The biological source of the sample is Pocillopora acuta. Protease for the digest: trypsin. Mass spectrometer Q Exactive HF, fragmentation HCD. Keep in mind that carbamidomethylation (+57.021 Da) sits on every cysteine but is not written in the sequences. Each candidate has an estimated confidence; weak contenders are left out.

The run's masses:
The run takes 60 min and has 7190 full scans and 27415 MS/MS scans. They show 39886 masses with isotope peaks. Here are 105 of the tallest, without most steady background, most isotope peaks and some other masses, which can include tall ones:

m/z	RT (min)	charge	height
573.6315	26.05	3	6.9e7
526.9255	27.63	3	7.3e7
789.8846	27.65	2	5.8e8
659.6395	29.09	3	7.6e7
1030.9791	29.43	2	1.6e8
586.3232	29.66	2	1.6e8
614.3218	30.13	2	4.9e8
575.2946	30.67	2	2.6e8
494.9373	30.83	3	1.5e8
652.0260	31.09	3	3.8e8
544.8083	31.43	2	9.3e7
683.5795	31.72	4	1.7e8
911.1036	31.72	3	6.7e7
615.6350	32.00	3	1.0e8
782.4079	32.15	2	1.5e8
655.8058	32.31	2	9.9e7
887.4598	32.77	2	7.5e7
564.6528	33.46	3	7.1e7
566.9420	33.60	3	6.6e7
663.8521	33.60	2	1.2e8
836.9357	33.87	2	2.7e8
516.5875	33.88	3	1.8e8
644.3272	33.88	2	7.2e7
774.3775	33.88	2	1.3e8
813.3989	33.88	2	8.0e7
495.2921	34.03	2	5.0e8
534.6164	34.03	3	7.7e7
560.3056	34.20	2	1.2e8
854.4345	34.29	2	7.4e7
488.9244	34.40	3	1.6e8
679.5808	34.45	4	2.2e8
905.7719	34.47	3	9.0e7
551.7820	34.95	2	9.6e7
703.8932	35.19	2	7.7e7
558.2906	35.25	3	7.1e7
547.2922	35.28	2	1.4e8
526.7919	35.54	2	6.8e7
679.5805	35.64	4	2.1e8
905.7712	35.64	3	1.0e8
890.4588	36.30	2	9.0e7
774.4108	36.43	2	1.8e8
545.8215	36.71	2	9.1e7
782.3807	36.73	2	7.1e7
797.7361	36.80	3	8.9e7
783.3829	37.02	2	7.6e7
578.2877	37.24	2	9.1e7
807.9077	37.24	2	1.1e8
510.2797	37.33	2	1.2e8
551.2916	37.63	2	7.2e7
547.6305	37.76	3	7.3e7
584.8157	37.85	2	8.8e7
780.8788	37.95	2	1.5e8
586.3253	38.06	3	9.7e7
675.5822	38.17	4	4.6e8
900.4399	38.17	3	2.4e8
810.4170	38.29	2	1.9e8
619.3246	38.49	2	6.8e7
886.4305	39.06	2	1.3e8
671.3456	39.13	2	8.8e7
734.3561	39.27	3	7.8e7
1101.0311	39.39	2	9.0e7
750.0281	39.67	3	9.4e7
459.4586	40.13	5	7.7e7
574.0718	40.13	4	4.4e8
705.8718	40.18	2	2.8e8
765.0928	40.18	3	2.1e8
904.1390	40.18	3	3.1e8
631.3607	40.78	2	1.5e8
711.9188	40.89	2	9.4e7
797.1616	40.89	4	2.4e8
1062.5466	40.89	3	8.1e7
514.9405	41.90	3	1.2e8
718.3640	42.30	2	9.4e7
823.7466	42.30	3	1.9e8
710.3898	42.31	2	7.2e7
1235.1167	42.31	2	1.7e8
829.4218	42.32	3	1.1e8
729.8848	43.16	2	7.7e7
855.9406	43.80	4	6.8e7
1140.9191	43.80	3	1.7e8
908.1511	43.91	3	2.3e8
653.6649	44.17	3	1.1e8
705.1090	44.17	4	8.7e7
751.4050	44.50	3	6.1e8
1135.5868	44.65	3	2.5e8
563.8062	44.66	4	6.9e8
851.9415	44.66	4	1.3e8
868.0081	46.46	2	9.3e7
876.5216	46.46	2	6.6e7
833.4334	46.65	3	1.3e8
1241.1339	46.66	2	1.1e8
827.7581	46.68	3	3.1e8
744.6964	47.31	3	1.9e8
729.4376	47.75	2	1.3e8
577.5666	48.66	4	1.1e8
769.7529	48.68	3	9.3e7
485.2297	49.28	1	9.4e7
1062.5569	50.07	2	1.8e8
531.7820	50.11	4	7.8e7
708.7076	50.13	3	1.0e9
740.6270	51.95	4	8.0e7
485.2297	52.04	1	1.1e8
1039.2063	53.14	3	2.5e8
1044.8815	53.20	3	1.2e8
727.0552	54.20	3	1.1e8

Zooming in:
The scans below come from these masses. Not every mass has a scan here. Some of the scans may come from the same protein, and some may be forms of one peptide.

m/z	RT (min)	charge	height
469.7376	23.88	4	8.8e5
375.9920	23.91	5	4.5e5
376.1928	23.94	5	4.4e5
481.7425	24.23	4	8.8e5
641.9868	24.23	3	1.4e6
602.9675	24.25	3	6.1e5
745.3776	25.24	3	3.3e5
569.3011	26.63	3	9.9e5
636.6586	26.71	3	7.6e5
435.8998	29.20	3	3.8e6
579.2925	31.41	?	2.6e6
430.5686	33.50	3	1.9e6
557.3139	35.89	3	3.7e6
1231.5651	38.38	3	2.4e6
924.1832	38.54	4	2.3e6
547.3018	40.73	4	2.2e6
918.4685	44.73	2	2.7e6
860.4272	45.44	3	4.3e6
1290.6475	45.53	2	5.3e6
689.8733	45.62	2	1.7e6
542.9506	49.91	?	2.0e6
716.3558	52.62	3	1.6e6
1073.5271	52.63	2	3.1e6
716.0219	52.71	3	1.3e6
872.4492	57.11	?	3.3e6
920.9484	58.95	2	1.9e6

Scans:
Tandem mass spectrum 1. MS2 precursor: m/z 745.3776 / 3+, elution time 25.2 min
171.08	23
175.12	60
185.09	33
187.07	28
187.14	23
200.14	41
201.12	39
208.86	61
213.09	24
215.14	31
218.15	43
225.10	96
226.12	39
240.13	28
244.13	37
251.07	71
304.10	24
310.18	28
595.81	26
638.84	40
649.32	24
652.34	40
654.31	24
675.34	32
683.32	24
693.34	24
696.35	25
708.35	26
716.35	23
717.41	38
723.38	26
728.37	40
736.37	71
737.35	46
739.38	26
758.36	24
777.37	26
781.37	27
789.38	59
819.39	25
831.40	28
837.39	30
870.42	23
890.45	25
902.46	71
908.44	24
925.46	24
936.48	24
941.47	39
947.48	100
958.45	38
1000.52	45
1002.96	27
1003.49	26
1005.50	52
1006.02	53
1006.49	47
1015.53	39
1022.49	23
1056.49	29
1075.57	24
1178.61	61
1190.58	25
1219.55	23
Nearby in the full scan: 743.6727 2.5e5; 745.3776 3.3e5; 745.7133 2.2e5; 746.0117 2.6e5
Ranked matches:
1. SHKEFEAQVYILNKEEGGR	0.90
From: Elongation factor Tu (PMEA_00002733, A0AAU9WCM2, Pocillopora meandrina)
Ions assigned: 175.12 y_1, 225.10 b_2, 675.34 y_6, 723.38 b_12++, 739.38 precursor-H2O+++, 789.38 y_7, 902.46 y_8, 941.47 y_16++, 1005.50 y_17++, 1178.61 y_10, 1219.55 b_10

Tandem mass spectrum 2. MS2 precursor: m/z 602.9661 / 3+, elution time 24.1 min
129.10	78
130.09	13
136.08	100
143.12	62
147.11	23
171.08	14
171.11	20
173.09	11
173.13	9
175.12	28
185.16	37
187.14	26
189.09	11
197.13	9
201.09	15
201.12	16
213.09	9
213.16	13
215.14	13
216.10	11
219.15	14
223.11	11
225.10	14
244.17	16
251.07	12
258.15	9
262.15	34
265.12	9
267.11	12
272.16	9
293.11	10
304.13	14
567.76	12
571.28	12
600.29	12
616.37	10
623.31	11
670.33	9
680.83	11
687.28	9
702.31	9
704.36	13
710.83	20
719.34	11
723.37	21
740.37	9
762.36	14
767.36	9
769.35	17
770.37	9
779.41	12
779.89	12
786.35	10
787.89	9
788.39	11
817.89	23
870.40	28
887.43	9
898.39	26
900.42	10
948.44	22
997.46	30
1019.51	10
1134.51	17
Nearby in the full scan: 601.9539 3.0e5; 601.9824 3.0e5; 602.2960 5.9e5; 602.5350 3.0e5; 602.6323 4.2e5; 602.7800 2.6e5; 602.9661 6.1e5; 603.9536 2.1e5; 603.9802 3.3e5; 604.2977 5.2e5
Ranked matches:
1. GITINTAHVEYQTDSR selected as M+2	0.99
From: Elongation factor Tu (PMEA_00002733, A0AAU9WCM2, Pocillopora meandrina)
Ions assigned: 136.08 imm Y, 143.12 a_2, 171.11 b_2, 175.12 y_1, 244.17 a_3, 262.15 y_2, 272.16 b_3, 567.76 y_9++, 702.31 y_12-NH3++, 710.83 y_12++, 767.36 y_13++, 769.35 y_6, 817.89 y_14++, 898.39 y_7, 997.46 y_8, 1019.51 b_10-NH3, 1134.51 y_9

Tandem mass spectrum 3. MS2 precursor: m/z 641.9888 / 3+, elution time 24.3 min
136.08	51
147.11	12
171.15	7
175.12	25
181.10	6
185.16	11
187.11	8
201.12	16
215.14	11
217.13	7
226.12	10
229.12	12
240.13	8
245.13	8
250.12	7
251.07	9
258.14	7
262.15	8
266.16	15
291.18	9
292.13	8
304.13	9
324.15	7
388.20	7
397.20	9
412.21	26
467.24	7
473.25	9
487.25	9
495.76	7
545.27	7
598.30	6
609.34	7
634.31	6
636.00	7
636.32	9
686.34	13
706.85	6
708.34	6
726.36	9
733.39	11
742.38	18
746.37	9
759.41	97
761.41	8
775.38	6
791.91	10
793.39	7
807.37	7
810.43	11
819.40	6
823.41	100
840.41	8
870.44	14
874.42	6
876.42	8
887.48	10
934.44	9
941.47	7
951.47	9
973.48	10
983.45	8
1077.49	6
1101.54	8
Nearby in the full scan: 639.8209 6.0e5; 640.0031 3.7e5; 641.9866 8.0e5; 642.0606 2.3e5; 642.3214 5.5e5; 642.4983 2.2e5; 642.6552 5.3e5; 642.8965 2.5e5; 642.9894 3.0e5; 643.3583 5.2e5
Ranked matches:
1. HKPFVSNYQPQM[+15.9949]YIR	0.99
From: Elongation factor Tu (PMEA_00002733, A0AAU9WCM2, Pocillopora meandrina)
Ions assigned: 136.08 imm Y, 175.12 y_1, 266.16 b_2, 397.20 b_7-NH3++, 412.21 y_6++, 487.25 b_8++, 545.27 int(PFVSN), 598.30 y_4, 609.34 b_5, 636.32 precursor-NH3+++, 726.36 y_5, 759.41 y_6-CH4SO, 793.39 b_7-NH3, 810.43 b_7, 823.41 y_6, 934.44 y_7-NH3, 951.47 y_7, 973.48 b_8, 1101.54 b_9

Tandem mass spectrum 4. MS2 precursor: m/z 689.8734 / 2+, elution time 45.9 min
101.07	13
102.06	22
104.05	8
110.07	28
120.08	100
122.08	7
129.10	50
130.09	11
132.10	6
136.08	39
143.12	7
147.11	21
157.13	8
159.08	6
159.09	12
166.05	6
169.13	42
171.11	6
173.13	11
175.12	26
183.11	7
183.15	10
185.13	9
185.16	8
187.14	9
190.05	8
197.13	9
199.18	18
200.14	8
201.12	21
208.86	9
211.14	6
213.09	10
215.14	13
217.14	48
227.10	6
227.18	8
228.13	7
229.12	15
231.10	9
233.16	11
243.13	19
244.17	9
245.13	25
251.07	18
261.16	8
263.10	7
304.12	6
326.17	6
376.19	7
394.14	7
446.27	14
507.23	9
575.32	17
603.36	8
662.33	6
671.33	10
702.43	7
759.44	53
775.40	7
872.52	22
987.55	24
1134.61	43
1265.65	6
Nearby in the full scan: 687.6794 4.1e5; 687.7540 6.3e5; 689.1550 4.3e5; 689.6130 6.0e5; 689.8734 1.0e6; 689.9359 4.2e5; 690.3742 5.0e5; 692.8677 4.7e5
Ranked matches:
1. LMFDIALETGLR	0.99
From: Elongation factor Tu (PMEA_00002733, A0AAU9WCM2, Pocillopora meandrina)
Ions assigned: 102.06 imm E, 104.05 imm M, 120.08 imm F, 175.12 y_1, 217.14 a_2, 245.13 b_2, 376.19 int(FDI), 394.14 int(MFD), 446.27 y_4, 507.23 b_4, 575.32 y_5, 759.44 y_7, 872.52 y_8, 987.55 y_9, 1134.61 y_10, 1265.65 y_11

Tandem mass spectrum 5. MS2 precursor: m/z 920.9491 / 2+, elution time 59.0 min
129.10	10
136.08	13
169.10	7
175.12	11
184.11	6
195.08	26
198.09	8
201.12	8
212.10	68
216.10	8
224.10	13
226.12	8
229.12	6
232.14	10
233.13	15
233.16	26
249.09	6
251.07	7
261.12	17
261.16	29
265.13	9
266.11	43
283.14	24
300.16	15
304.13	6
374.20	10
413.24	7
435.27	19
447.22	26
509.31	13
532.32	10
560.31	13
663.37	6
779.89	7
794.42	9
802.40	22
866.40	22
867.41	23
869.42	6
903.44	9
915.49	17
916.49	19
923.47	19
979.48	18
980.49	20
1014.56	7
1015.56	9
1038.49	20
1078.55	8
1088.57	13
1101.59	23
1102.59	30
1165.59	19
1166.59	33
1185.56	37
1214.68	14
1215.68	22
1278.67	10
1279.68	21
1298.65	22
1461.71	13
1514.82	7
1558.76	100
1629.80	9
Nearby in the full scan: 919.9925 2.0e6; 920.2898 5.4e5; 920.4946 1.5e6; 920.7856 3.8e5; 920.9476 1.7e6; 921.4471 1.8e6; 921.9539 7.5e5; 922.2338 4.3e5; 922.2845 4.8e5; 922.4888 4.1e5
Ranked matches:
1. NPAPYLFDEMIDFLR	0.99
From: Vitellogenin domain-containing protein (pdam_00007541, A0A3M6V559, Pocillopora damicornis)
Ions assigned: 136.08 imm Y, 169.10 int(PA), 175.12 y_1, 184.11 a_2, 195.08 b_2-NH3, 201.12 int(ID-CO), 212.10 b_2, 229.12 int(ID), 233.13 int(PY-CO), 261.12 int(PY), 265.13 b_3-H2O, 266.11 b_3-NH3, 283.14 b_3, 435.27 y_3, 779.89 y_12++, 794.42 y_6, 923.47 y_7, 1038.49 y_8, 1185.56 y_9, 1298.65 y_10, 1461.71 y_11, 1558.76 y_12, 1629.80 y_13
Looks chimeric with: FLADIISVLGM[+15.9949]TISEGR [z=2] - 232.14 y_2, 261.16 b_2, 447.22 b_4, 560.31 b_5, 866.40 y_8, 979.48 y_9, 1078.55 y_10, 1165.59 y_11, 1278.67 y_12

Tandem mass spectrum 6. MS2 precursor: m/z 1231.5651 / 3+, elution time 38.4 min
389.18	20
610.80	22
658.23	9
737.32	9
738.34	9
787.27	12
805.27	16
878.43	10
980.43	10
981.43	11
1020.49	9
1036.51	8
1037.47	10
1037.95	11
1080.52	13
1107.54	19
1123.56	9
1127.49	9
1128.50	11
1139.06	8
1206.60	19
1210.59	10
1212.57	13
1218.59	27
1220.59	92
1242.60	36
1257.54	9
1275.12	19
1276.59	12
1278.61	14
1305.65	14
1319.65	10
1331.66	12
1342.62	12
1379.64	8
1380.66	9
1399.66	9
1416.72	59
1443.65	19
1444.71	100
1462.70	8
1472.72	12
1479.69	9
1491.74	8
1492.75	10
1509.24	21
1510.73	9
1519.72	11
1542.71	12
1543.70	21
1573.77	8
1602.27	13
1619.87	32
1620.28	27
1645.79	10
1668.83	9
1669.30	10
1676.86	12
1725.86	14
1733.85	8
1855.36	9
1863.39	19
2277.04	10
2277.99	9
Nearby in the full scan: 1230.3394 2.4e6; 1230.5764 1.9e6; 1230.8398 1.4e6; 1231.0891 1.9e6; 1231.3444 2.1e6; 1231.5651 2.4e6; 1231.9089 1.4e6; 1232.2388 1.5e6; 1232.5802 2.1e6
Ranked matches:
1. ATDDSGEEPEIICSRPSGDLFPVPSTTEVVCTAR	0.90
From: HYR domain-containing protein (PMEA_00012090, A0AAU9WT78, Pocillopora meandrina)
Ions assigned: 610.80 y_11++, 658.23 b_7-H2O, 787.27 b_8-H2O, 805.27 b_8, 1036.51 y_9, 1123.56 y_10, 1218.59 y_22++, 1220.59 y_11, 1257.54 b_12, 1275.12 y_23++, 1276.59 b_24-H2O++, 1319.65 y_12, 1331.66 y_24++, 1379.64 b_26++, 1416.72 y_13, 1444.71 y_26++, 1509.24 y_27++, 1573.77 y_28++, 1602.27 y_29++, 1645.79 y_30++, 1676.86 y_15, 2277.04 b_21

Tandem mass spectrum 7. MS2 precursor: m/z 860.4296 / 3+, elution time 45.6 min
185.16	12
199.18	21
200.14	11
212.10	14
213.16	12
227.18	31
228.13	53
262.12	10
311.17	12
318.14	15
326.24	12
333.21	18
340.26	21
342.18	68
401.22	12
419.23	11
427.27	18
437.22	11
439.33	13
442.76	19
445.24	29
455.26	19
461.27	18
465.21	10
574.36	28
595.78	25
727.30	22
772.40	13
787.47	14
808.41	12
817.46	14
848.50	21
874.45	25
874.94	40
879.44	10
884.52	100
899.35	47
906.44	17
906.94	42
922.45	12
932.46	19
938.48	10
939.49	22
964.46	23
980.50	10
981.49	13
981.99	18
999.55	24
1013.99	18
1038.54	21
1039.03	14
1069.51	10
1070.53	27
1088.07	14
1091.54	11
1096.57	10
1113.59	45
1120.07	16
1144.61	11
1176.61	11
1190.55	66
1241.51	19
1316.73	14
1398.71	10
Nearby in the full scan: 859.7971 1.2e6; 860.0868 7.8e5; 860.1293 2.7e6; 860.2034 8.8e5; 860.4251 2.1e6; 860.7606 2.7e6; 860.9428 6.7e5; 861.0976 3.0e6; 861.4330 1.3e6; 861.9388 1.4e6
Ranked matches:
1. LNNLPGYFFDGDINDPNVLQSVK	0.99
From: HYR domain-containing protein (PMEA_00012090, A0AAU9WT78, Pocillopora meandrina)
Ions assigned: 200.14 a_2, 228.13 b_2, 311.17 int(PNV), 318.14 int(PGY), 333.21 y_3, 342.18 b_3, 427.27 a_4, 442.76 y_8++, 455.26 b_4, 461.27 y_4, 465.21 int(PGYF), 574.36 y_5, 772.40 b_7, 787.47 y_7, 884.52 y_8, 999.55 y_9, 1096.57 y_10-NH3, 1113.59 y_10, 1398.71 y_13

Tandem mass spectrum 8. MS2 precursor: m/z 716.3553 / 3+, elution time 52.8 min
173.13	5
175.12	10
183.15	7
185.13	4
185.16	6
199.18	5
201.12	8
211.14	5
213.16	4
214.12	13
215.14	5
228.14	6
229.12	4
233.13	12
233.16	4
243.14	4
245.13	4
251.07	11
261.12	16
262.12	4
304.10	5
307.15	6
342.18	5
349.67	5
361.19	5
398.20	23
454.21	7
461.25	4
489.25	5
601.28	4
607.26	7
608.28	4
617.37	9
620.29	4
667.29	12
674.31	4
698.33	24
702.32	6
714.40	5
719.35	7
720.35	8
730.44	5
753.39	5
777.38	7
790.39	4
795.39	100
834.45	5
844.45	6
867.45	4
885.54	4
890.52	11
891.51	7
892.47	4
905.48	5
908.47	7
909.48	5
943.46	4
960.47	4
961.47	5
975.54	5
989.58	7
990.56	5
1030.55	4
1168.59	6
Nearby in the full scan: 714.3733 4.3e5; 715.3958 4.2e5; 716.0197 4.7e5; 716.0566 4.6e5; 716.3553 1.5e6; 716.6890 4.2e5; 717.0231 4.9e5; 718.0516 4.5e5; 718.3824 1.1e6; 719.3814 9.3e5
Ranked matches:
1. VNFM[+15.9949]NLATAPYIPPFFCK selected as M+1	0.65
2. VNFMNLATAP[+15.9949]YIPPFFCK selected as M+1	0.35
From: HYR domain-containing protein (PMEA_00012090, A0AAU9WT78, Pocillopora meandrina)
Ions assigned (best match): 214.12 b_2, 307.15 y_2, 349.67 y_5++, 361.19 b_3, 398.20 y_6++, 454.21 y_3, 489.25 int(PPFF), 601.28 y_4, 698.33 y_5, 795.39 y_6, 908.47 y_7, 960.47 b_9-H2O, 961.47 b_9-H2O M+1, 1168.59 y_9

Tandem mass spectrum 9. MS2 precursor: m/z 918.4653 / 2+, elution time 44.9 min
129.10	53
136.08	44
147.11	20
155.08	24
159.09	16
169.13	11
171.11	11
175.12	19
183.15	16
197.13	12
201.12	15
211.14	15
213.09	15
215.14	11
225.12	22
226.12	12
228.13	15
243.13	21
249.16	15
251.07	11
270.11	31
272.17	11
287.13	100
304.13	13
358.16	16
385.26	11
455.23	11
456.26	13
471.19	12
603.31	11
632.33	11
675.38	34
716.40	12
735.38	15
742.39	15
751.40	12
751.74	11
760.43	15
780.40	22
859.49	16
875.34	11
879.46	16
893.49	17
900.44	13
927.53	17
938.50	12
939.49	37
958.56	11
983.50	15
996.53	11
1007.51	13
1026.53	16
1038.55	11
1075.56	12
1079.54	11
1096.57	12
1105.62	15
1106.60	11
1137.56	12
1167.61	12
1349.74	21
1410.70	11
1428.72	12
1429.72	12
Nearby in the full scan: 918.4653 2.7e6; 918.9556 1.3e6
Ranked matches:
1. [+42.0106]-SLEDPFFVVKEEVQK	0.90
From: t-SNARE coiled-coil homology domain-containing protein (PMEA_00022173, A0AAU9VWP2, Pocillopora meandrina)
Ions assigned: 129.10 y_1-H2O, 147.11 y_1, 215.14 a_2, 225.12 b_2-H2O, 243.13 b_2, 632.33 y_5, 675.38 y_11++, 760.43 y_6, 859.49 y_7, 958.56 y_8, 1105.62 y_9, 1349.74 y_11

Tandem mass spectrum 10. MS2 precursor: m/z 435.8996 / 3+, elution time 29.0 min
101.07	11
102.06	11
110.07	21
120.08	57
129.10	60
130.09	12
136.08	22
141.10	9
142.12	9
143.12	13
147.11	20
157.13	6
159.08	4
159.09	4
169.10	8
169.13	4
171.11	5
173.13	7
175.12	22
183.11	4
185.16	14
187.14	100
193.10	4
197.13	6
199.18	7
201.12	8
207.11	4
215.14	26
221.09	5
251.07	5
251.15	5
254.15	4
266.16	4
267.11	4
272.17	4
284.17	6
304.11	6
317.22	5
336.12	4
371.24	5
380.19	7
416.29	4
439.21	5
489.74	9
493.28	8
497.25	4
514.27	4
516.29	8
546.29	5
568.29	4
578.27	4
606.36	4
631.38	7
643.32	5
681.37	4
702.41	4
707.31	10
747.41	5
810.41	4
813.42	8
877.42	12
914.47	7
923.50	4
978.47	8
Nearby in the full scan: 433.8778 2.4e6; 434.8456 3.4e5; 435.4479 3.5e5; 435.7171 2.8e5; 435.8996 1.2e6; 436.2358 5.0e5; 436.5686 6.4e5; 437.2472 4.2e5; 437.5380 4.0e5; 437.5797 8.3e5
Ranked matches:
1. TIITGIEM[+15.9949]FHK	0.99
From: Elongation factor Tu (PMEA_00002733, A0AAU9WCM2, Pocillopora meandrina)
Ions assigned: 102.06 imm E, 110.07 imm H, 120.08 imm F, 129.10 y_1-H2O, 130.09 y_1-NH3, 143.12 int(GI-CO), 147.11 y_1, 159.08 int(TG), 171.11 int(GI), 187.14 a_2, 197.13 b_2-H2O, 215.14 b_2, 266.16 y_2-H2O, 284.17 y_2, 439.21 y_7++, 489.74 y_8++, 578.27 y_4, 643.32 y_5-CH4SO, 707.31 y_5, 813.42 y_7-CH4SO, 877.42 y_7, 914.47 y_8-CH4SO, 978.47 y_8
Looks chimeric with: EHLLLASQVGIK [z=3] - 267.11 b_2, 317.22 y_3, 380.19 b_3, 493.28 b_4, 606.36 b_5, 631.38 y_6, 702.41 y_7

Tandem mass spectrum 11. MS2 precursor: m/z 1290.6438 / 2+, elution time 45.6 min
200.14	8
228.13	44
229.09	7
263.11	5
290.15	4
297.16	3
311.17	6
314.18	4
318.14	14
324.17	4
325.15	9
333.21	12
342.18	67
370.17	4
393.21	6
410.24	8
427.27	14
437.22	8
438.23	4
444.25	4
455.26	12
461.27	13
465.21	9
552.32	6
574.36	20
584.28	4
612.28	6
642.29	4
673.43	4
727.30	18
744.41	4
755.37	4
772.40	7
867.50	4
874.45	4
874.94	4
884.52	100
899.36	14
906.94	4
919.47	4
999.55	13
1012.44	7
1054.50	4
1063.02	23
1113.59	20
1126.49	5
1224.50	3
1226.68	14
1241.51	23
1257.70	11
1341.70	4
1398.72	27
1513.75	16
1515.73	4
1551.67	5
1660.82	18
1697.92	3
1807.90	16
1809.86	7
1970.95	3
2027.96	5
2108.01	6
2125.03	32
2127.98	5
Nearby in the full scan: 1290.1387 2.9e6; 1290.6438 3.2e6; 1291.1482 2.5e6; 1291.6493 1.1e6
Ranked matches:
1. LNNLPGYFFDGDINDPNVLQSVK selected as M+1	0.99
From: HYR domain-containing protein (PMEA_00012090, A0AAU9WT78, Pocillopora meandrina)
Ions assigned: 200.14 a_2, 228.13 b_2, 229.09 int(NN), 311.17 int(PNV), 314.18 a_3, 318.14 int(PGY), 324.17 b_3-H2O, 325.15 b_3-NH3, 333.21 y_3, 342.18 b_3, 427.27 a_4, 444.25 y_4-NH3, 455.26 b_4, 461.27 y_4, 465.21 int(PGYF), 552.32 b_5, 574.36 y_5, 612.28 int(PGYFF), 673.43 y_6, 744.41 a_7, 755.37 b_7-NH3, 772.40 b_7, 867.50 y_8-NH3, 884.52 y_8, 919.47 b_8, 999.55 y_9, 1054.50 y_19-NH3++, 1063.02 y_19++, 1113.59 y_10, 1226.68 y_11, 1341.70 y_12, 1398.72 y_13, 1513.75 y_14, 1660.82 y_15, 1807.90 y_16, 1970.95 y_17, 2027.96 y_18, 2108.01 y_19-NH3, 2125.03 y_19

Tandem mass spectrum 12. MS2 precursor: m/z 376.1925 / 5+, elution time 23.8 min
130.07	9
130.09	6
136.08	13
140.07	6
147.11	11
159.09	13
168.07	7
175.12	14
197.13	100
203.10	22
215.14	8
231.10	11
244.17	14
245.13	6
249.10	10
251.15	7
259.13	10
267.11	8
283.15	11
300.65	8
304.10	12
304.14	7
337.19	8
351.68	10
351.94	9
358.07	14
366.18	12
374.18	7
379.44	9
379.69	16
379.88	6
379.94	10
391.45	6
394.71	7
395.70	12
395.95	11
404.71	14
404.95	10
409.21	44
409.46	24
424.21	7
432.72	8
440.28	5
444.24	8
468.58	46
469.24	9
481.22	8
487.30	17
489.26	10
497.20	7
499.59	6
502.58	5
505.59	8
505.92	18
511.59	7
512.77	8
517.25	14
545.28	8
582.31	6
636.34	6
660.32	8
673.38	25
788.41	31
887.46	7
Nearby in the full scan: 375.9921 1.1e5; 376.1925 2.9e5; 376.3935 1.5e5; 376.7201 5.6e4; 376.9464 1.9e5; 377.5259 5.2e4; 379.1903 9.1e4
Ranked matches:
1. EITEHEIHVDWSRPK selected as M+1	0.99
From: HYR domain-containing protein (PMEA_00012090, A0AAU9WT78, Pocillopora meandrina)
Ions assigned: 130.09 y_1-NH3, 147.11 y_1, 159.09 imm W, 215.14 a_2, 244.17 y_2, 337.19 y_5++, 379.88 y_9+++, 394.71 y_6++, 444.24 y_7++, 468.58 y_11+++, 487.30 y_4, 497.20 int(TEHE), 511.59 y_12+++, 512.77 y_8++, 517.25 int(HEIH), 545.28 y_13+++, 673.38 y_5, 788.41 y_6, 887.46 y_7

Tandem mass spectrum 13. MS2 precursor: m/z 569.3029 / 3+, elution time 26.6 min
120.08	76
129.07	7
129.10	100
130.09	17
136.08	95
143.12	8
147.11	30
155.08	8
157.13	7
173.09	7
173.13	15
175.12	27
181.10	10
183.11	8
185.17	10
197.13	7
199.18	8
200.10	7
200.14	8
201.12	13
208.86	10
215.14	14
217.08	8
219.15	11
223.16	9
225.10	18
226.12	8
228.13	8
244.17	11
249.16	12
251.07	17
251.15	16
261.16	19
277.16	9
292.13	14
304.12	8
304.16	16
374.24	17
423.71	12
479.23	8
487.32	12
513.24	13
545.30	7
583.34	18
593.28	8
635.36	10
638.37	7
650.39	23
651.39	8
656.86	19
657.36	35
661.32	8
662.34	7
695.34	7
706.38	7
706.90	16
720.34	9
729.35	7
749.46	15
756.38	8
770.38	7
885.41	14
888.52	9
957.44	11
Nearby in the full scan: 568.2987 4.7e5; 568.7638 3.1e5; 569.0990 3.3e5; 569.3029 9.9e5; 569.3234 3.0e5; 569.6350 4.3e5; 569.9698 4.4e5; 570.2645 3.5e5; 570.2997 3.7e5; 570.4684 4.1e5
Compared with scan 1, this peptide measures about 528.22 Da lighter. Recurring here: scan 1's b_2. Shifted by that mass: scan 1's y_6 to 147.11 (y_1 here), y_7 to 261.16 (y_2 here), y_8 to 374.24 (y_3 here), y_10 to 650.39 (y_5 here).
Ranked matches:
1. SHKEFEAQVYILNK	0.99
From: Elongation factor Tu (PMEA_00002733, A0AAU9WCM2, Pocillopora meandrina)
Ions assigned: 120.08 imm F, 129.10 y_1-H2O, 130.09 y_1-NH3, 136.08 imm Y, 147.11 y_1, 225.10 b_2, 244.17 y_4++, 261.16 y_2, 374.24 y_3, 479.23 b_8++, 487.32 y_4, 650.39 y_5, 749.46 y_6, 957.44 b_8

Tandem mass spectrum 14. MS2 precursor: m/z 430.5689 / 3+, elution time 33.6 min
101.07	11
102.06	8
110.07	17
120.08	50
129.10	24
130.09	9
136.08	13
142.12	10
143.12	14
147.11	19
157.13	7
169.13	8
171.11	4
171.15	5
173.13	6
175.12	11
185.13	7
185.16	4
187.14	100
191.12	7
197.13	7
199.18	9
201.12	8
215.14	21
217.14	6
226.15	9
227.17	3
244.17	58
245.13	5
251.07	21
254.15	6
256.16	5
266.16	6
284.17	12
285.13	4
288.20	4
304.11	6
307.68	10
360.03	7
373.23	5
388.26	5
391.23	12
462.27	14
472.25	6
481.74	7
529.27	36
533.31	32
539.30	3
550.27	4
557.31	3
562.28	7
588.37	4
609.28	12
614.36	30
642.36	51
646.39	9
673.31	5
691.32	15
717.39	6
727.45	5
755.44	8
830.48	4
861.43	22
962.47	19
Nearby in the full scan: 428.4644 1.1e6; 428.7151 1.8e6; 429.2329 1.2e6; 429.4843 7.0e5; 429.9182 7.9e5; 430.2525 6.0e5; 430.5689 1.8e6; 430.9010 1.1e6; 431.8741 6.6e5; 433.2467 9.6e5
Against scan 10, this peptide measures about 15.99 Da lighter. Shared peaks include scan 10's b_2, y_1 and y_2. Moved by the same mass, divided by the ion's charge: that scan's y_4 to 562.28, y_5 to 691.32, y_7 to 861.43, y_8 to 962.47, y_8++ to 481.74.
Ranked matches:
1. TIITGIEMFHK	0.99
From: Elongation factor Tu (PMEA_00002733, A0AAU9WCM2, Pocillopora meandrina)
Ions assigned: 102.06 imm E, 110.07 imm H, 120.08 imm F, 129.10 y_1-H2O, 130.09 y_1-NH3, 143.12 int(GI-CO), 147.11 y_1, 171.11 int(GI), 187.14 a_2, 197.13 b_2-H2O, 199.18 int(II-CO), 215.14 b_2, 227.17 int(II), 266.16 y_2-H2O, 284.17 y_2, 285.13 int(FH), 481.74 y_8++, 562.28 y_4, 673.31 y_5-H2O, 691.32 y_5, 861.43 y_7, 962.47 y_8
Looks chimeric with: SRVEGLLAAFPK [z=3] - 244.17 y_2, 391.23 y_3, 462.27 y_4, 472.25 b_4, 529.27 b_5, 533.31 y_5, 642.36 b_6, 646.39 y_6, 755.44 b_7

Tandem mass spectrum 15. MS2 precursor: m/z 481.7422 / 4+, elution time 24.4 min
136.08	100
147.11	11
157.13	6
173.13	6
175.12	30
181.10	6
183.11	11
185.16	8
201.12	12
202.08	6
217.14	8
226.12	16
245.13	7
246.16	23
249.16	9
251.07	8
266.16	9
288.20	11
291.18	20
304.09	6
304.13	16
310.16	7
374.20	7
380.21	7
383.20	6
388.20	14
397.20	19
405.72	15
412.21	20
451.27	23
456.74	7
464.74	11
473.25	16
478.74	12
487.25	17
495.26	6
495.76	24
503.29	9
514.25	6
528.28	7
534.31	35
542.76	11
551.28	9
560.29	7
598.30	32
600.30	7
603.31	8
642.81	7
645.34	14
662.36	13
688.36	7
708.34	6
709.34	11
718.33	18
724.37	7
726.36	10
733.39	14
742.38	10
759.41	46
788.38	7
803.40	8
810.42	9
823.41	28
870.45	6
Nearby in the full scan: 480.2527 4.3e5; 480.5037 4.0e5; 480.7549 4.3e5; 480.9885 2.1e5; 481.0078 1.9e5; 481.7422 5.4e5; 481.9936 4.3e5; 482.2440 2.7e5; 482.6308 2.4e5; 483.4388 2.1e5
The same neutral mass as scan 3, in a different charge state and at about the same time. Recurring here: scan 3's b_2, b_7, b_8++, y_1, y_4, y_5, y_6 and y_6++.
Ranked matches:
1. HKPFVSNYQPQM[+15.9949]YIR	0.99
From: Elongation factor Tu (PMEA_00002733, A0AAU9WCM2, Pocillopora meandrina)
Ions assigned: 136.08 imm Y, 175.12 y_1, 202.08 int(SN), 226.12 int(QP), 245.13 int(PF), 266.16 b_2, 288.20 y_2, 380.21 y_6-CH4SO++, 397.20 b_7-NH3++, 405.72 b_7++, 412.21 y_6++, 451.27 y_3, 478.74 b_8-NH3++, 487.25 b_8++, 542.76 b_9-NH3++, 551.28 b_9++, 598.30 y_4, 662.36 y_5-CH4SO, 709.34 y_5-NH3, 726.36 y_5, 759.41 y_6-CH4SO, 810.42 b_7, 823.41 y_6

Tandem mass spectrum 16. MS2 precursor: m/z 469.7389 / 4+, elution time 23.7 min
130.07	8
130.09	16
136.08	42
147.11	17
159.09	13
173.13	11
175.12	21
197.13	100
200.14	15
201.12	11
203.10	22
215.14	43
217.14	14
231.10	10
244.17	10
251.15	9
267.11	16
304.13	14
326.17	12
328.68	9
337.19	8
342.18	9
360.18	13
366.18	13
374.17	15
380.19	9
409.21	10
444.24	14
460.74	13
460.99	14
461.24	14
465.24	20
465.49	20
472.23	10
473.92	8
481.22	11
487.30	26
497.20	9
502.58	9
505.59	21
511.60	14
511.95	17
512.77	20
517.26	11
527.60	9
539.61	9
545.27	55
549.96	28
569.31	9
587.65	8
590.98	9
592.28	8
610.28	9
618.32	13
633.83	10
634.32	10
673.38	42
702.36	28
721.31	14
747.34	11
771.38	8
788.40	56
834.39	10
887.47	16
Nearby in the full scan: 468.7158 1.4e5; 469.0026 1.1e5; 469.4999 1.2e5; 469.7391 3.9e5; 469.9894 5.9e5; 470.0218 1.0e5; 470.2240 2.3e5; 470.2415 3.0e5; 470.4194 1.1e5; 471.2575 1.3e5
Ranked matches:
1. EITEHEIHVDWSRPK	0.99
From: HYR domain-containing protein (PMEA_00012090, A0AAU9WT78, Pocillopora meandrina)
Ions assigned: 130.09 y_1-NH3, 147.11 y_1, 159.09 imm W, 203.10 int(TE-CO), 215.14 a_2, 231.10 int(TE), 244.17 y_2, 251.15 int(IH), 267.11 int(EH), 326.17 b_3-H2O, 328.68 y_5-NH3++, 337.19 y_5++, 342.18 y_8+++, 380.19 int(HEI), 409.21 y_13++++, 444.24 y_7++, 465.24 precursor-H2O++++, 465.49 precursor-NH3++++, 487.30 y_4, 497.20 int(TEHE), 511.60 y_12+++, 512.77 y_8++, 545.27 y_13+++, 569.31 y_9++, 592.28 b_5-H2O, 610.28 b_5, 633.83 y_10++, 634.32 y_10++ M+1, 673.38 y_5, 702.36 y_11++, 721.31 b_6-H2O, 771.38 y_6-NH3, 788.40 y_6, 834.39 b_7-H2O, 887.47 y_7

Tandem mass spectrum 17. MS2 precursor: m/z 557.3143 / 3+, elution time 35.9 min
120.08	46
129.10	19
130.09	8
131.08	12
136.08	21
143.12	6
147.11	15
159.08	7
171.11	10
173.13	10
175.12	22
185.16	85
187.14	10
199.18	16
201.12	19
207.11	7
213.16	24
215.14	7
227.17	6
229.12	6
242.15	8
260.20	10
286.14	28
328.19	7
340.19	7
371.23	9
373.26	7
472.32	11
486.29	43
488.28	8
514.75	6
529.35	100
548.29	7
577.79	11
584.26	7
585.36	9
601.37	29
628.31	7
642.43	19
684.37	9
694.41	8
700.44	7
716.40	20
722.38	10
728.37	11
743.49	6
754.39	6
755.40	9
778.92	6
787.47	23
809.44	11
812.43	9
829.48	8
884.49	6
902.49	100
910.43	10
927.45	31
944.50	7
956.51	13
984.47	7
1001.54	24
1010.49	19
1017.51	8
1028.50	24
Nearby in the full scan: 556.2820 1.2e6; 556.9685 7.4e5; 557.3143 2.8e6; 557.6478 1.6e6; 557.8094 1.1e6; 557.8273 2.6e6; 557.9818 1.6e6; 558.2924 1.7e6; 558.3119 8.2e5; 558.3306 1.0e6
Ranked matches:
1. LLDRGEAGDTLGALLR	0.99
From: Elongation factor Tu (PMEA_00002733, A0AAU9WCM2, Pocillopora meandrina)
Ions assigned: 175.12 y_1, 199.18 a_2, 227.17 b_2, 242.15 int(LGA), 472.32 y_4, 514.75 b_10++, 529.35 y_5, 642.43 y_6, 684.37 b_6, 722.38 y_14++, 755.40 b_7, 778.92 y_15++, 812.43 b_8, 910.43 b_9-NH3, 927.45 b_9, 1010.49 b_10-H2O, 1028.50 b_10

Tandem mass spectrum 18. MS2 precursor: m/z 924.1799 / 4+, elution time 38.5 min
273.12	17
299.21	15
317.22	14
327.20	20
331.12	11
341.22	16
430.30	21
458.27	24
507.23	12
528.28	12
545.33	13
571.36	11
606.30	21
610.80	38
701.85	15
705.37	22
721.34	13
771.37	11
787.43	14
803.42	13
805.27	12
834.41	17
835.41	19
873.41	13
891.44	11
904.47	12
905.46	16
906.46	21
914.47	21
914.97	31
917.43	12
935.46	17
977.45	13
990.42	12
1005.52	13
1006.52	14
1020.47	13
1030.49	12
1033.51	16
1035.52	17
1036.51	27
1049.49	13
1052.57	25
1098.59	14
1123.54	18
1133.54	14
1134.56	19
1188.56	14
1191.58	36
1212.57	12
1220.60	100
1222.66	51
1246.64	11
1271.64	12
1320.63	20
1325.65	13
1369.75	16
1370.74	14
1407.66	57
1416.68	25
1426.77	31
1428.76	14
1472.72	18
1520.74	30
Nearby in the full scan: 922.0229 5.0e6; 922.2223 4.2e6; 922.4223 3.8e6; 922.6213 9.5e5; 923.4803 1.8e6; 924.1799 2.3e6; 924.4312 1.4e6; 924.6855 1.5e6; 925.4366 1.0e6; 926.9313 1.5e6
Ranked matches:
1. ATDDSGEEPEIICSRPSGDLFPVPSTTEVVCTAR selected as M+1	0.90
From: HYR domain-containing protein (PMEA_00012090, A0AAU9WT78, Pocillopora meandrina)
Ions assigned: 507.23 y_4, 606.30 y_5, 610.80 y_11++, 705.37 y_6, 834.41 y_7, 835.41 y_7 M+1, 935.46 y_8, 1036.51 y_9, 1123.54 y_10, 1220.60 y_11

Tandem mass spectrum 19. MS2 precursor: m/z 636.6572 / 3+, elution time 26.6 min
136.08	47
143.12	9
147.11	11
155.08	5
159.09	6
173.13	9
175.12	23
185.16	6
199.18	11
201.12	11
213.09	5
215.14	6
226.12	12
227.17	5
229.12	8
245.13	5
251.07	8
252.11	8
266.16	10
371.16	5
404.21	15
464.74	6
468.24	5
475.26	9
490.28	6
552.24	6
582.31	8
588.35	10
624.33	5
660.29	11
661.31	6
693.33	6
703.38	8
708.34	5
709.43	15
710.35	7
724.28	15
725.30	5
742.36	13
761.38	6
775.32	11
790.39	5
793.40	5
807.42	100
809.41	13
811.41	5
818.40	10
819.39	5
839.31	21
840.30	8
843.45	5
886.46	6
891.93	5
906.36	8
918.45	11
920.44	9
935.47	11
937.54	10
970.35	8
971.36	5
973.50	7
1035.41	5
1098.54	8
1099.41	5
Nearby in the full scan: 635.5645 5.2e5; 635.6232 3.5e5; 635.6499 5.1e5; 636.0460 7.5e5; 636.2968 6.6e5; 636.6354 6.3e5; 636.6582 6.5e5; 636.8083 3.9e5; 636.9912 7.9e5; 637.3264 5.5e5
Relative to scan 15, this peptide measures about 15.99 Da lighter. The peaks in common include that scan's b_2 and y_1. Moved by the same mass, divided by the ion's charge: scan 15's y_4 to 582.31, y_6 to 807.42, y_6++ to 404.21.
Ranked matches:
1. HKPFVSNYQPQMYIR	0.90
From: Elongation factor Tu (PMEA_00002733, A0AAU9WCM2, Pocillopora meandrina)
Ions assigned: 136.08 imm Y, 175.12 y_1, 266.16 b_2, 404.21 y_6++, 468.24 y_7++, 582.31 y_4, 708.34 int(PFVSNY), 790.39 y_6-NH3, 793.40 b_7-NH3, 807.42 y_6, 918.45 y_7-NH3, 935.47 y_7, 973.50 b_8, 1098.54 y_8

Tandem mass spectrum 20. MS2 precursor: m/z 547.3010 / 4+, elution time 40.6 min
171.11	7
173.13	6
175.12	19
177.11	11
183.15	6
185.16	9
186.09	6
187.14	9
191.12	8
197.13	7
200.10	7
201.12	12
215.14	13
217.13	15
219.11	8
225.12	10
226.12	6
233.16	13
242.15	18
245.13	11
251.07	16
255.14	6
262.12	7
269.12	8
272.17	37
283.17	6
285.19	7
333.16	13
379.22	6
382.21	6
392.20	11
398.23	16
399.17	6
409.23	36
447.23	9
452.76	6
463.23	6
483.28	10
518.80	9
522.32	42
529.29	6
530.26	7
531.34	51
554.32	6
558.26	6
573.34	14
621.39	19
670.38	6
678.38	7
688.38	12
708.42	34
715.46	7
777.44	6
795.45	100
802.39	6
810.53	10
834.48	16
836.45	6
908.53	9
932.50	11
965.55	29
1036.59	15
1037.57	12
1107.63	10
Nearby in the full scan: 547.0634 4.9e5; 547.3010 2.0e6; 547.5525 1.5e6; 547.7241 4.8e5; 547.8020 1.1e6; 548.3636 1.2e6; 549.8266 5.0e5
Ranked matches:
1. LQGNKFPFFAAGISSVIHPR	0.99
From: coproporphyrinogen oxidase (pdam_00013986, A0A3M6TIS8, Pocillopora damicornis)
Ions assigned: 171.11 int(GI), 173.13 int(IS-CO), 175.12 y_1, 186.09 int(QG), 191.12 int(FA-CO), 200.10 int(AAG), 201.12 int(IS), 217.13 int(FP-CO), 219.11 int(FA), 225.12 b_2-NH3, 242.15 b_2, 245.13 int(FP), 255.14 y_2-NH3, 272.17 y_2, 392.20 int(FPF), 398.23 y_7++, 409.23 y_3, 447.23 int(GNKF), 463.23 int(PFFA), 483.28 y_9++, 518.80 y_10++, 522.32 y_4, 554.32 y_11++, 621.39 y_5, 688.38 b_6, 708.42 y_6, 777.44 y_7-H2O, 795.45 y_7, 908.53 y_8, 932.50 b_8, 965.55 y_9, 1036.59 y_10, 1107.63 y_11

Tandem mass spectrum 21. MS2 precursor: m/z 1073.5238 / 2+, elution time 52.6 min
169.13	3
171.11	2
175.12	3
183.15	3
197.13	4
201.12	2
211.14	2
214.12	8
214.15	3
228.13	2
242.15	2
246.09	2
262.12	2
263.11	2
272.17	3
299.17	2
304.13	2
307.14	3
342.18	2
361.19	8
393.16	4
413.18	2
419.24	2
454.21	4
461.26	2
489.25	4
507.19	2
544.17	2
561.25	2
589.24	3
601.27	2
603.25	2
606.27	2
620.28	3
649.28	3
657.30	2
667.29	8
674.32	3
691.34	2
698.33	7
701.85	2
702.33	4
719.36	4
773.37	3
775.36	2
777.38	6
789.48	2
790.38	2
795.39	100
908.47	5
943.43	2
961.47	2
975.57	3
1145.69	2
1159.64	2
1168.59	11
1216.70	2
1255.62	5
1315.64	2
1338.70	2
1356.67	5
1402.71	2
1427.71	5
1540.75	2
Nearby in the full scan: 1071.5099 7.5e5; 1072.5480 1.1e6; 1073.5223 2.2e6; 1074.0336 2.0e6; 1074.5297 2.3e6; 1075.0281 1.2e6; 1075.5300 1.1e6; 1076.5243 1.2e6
Ranked matches:
1. VNFMNLATAP[+15.9949]YIPPFFCK	0.99
From: HYR domain-containing protein (PMEA_00012090, A0AAU9WT78, Pocillopora meandrina)
Ions assigned: 183.15 int(IP-CO), 211.14 int(IP), 214.12 b_2, 228.13 int(NL), 246.09 int(MN), 262.12 int(NF), 299.17 int(NLA), 307.14 y_2, 342.18 int(PPF), 361.19 b_3, 393.16 int(NFM), 454.21 y_3, 489.25 int(PPFF), 606.27 b_5, 649.28 int(PPFFC), 698.33 y_5, 702.33 b_6-NH3, 719.36 b_6, 773.37 b_7-NH3, 795.39 y_6, 908.47 y_7, 1255.62 y_10, 1356.67 y_11, 1427.71 y_12

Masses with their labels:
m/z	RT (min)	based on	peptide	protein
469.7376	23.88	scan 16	EITEHEIHVDWSRPK	HYR domain-containing protein (A0AAU9WT78)
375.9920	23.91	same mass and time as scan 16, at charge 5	EITEHEIHVDWSRPK	HYR domain-containing protein (A0AAU9WT78)
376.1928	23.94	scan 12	EITEHEIHVDWSRPK selected as M+1	HYR domain-containing protein (A0AAU9WT78)
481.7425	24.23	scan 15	HKPFVSNYQPQM[+15.9949]YIR	Elongation factor Tu (A0AAU9WCM2)
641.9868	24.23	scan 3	HKPFVSNYQPQM[+15.9949]YIR	Elongation factor Tu (A0AAU9WCM2)
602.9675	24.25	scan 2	GITINTAHVEYQTDSR selected as M+2	Elongation factor Tu (A0AAU9WCM2)
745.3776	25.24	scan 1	SHKEFEAQVYILNKEEGGR	Elongation factor Tu (A0AAU9WCM2)
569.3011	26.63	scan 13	SHKEFEAQVYILNK	Elongation factor Tu (A0AAU9WCM2)
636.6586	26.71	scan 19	HKPFVSNYQPQMYIR	Elongation factor Tu (A0AAU9WCM2)
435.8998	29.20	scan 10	TIITGIEM[+15.9949]FHK	Elongation factor Tu (A0AAU9WCM2)
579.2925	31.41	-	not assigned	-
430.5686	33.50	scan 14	TIITGIEMFHK	Elongation factor Tu (A0AAU9WCM2)
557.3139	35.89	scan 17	LLDRGEAGDTLGALLR	Elongation factor Tu (A0AAU9WCM2)
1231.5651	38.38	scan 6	ATDDSGEEPEIICSRPSGDLFPVPSTTEVVCTAR	HYR domain-containing protein (A0AAU9WT78)
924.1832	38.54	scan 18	ATDDSGEEPEIICSRPSGDLFPVPSTTEVVCTAR selected as M+1	HYR domain-containing protein (A0AAU9WT78)
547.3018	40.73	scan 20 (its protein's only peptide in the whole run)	LQGNKFPFFAAGISSVIHPR	coproporphyrinogen oxidase (A0A3M6TIS8) (rests on one peptide)
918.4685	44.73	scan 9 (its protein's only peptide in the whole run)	[+42.0106]-SLEDPFFVVKEEVQK	t-SNARE coiled-coil homology domain-containing protein (A0AAU9VWP2) (rests on one peptide)
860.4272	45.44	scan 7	LNNLPGYFFDGDINDPNVLQSVK	HYR domain-containing protein (A0AAU9WT78)
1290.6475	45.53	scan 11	LNNLPGYFFDGDINDPNVLQSVK selected as M+1	HYR domain-containing protein (A0AAU9WT78)
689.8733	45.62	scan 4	LMFDIALETGLR	Elongation factor Tu (A0AAU9WCM2)
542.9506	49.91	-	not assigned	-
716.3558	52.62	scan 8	VNFM[+15.9949]NLATAPYIPPFFCK selected as M+1 (site uncertain)	HYR domain-containing protein (A0AAU9WT78)
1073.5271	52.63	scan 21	VNFMNLATAP[+15.9949]YIPPFFCK	HYR domain-containing protein (A0AAU9WT78)
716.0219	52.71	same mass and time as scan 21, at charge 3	VNFMNLATAP[+15.9949]YIPPFFCK	HYR domain-containing protein (A0AAU9WT78)
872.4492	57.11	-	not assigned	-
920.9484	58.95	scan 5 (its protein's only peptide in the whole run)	NPAPYLFDEMIDFLR	Vitellogenin domain-containing protein (A0A3M6V559) (rests on one peptide)

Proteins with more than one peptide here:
- Scans 1, 2, 3, 4, 10, 13, 14, 15, 17 and 19: 7 peptides of Elongation factor Tu (PMEA_00002733, A0AAU9WCM2, Pocillopora meandrina). These scans cover residues 73-88, 269-295, 316-349 and 378-389 of its 409 residues.
- Scans 6, 7, 8, 11, 12, 16, 18 and 21: 4 peptides of HYR domain-containing protein (PMEA_00012090, A0AAU9WT78, Pocillopora meandrina). These scans cover residues 38-86, 180-202 and 419-436 of its 452 residues.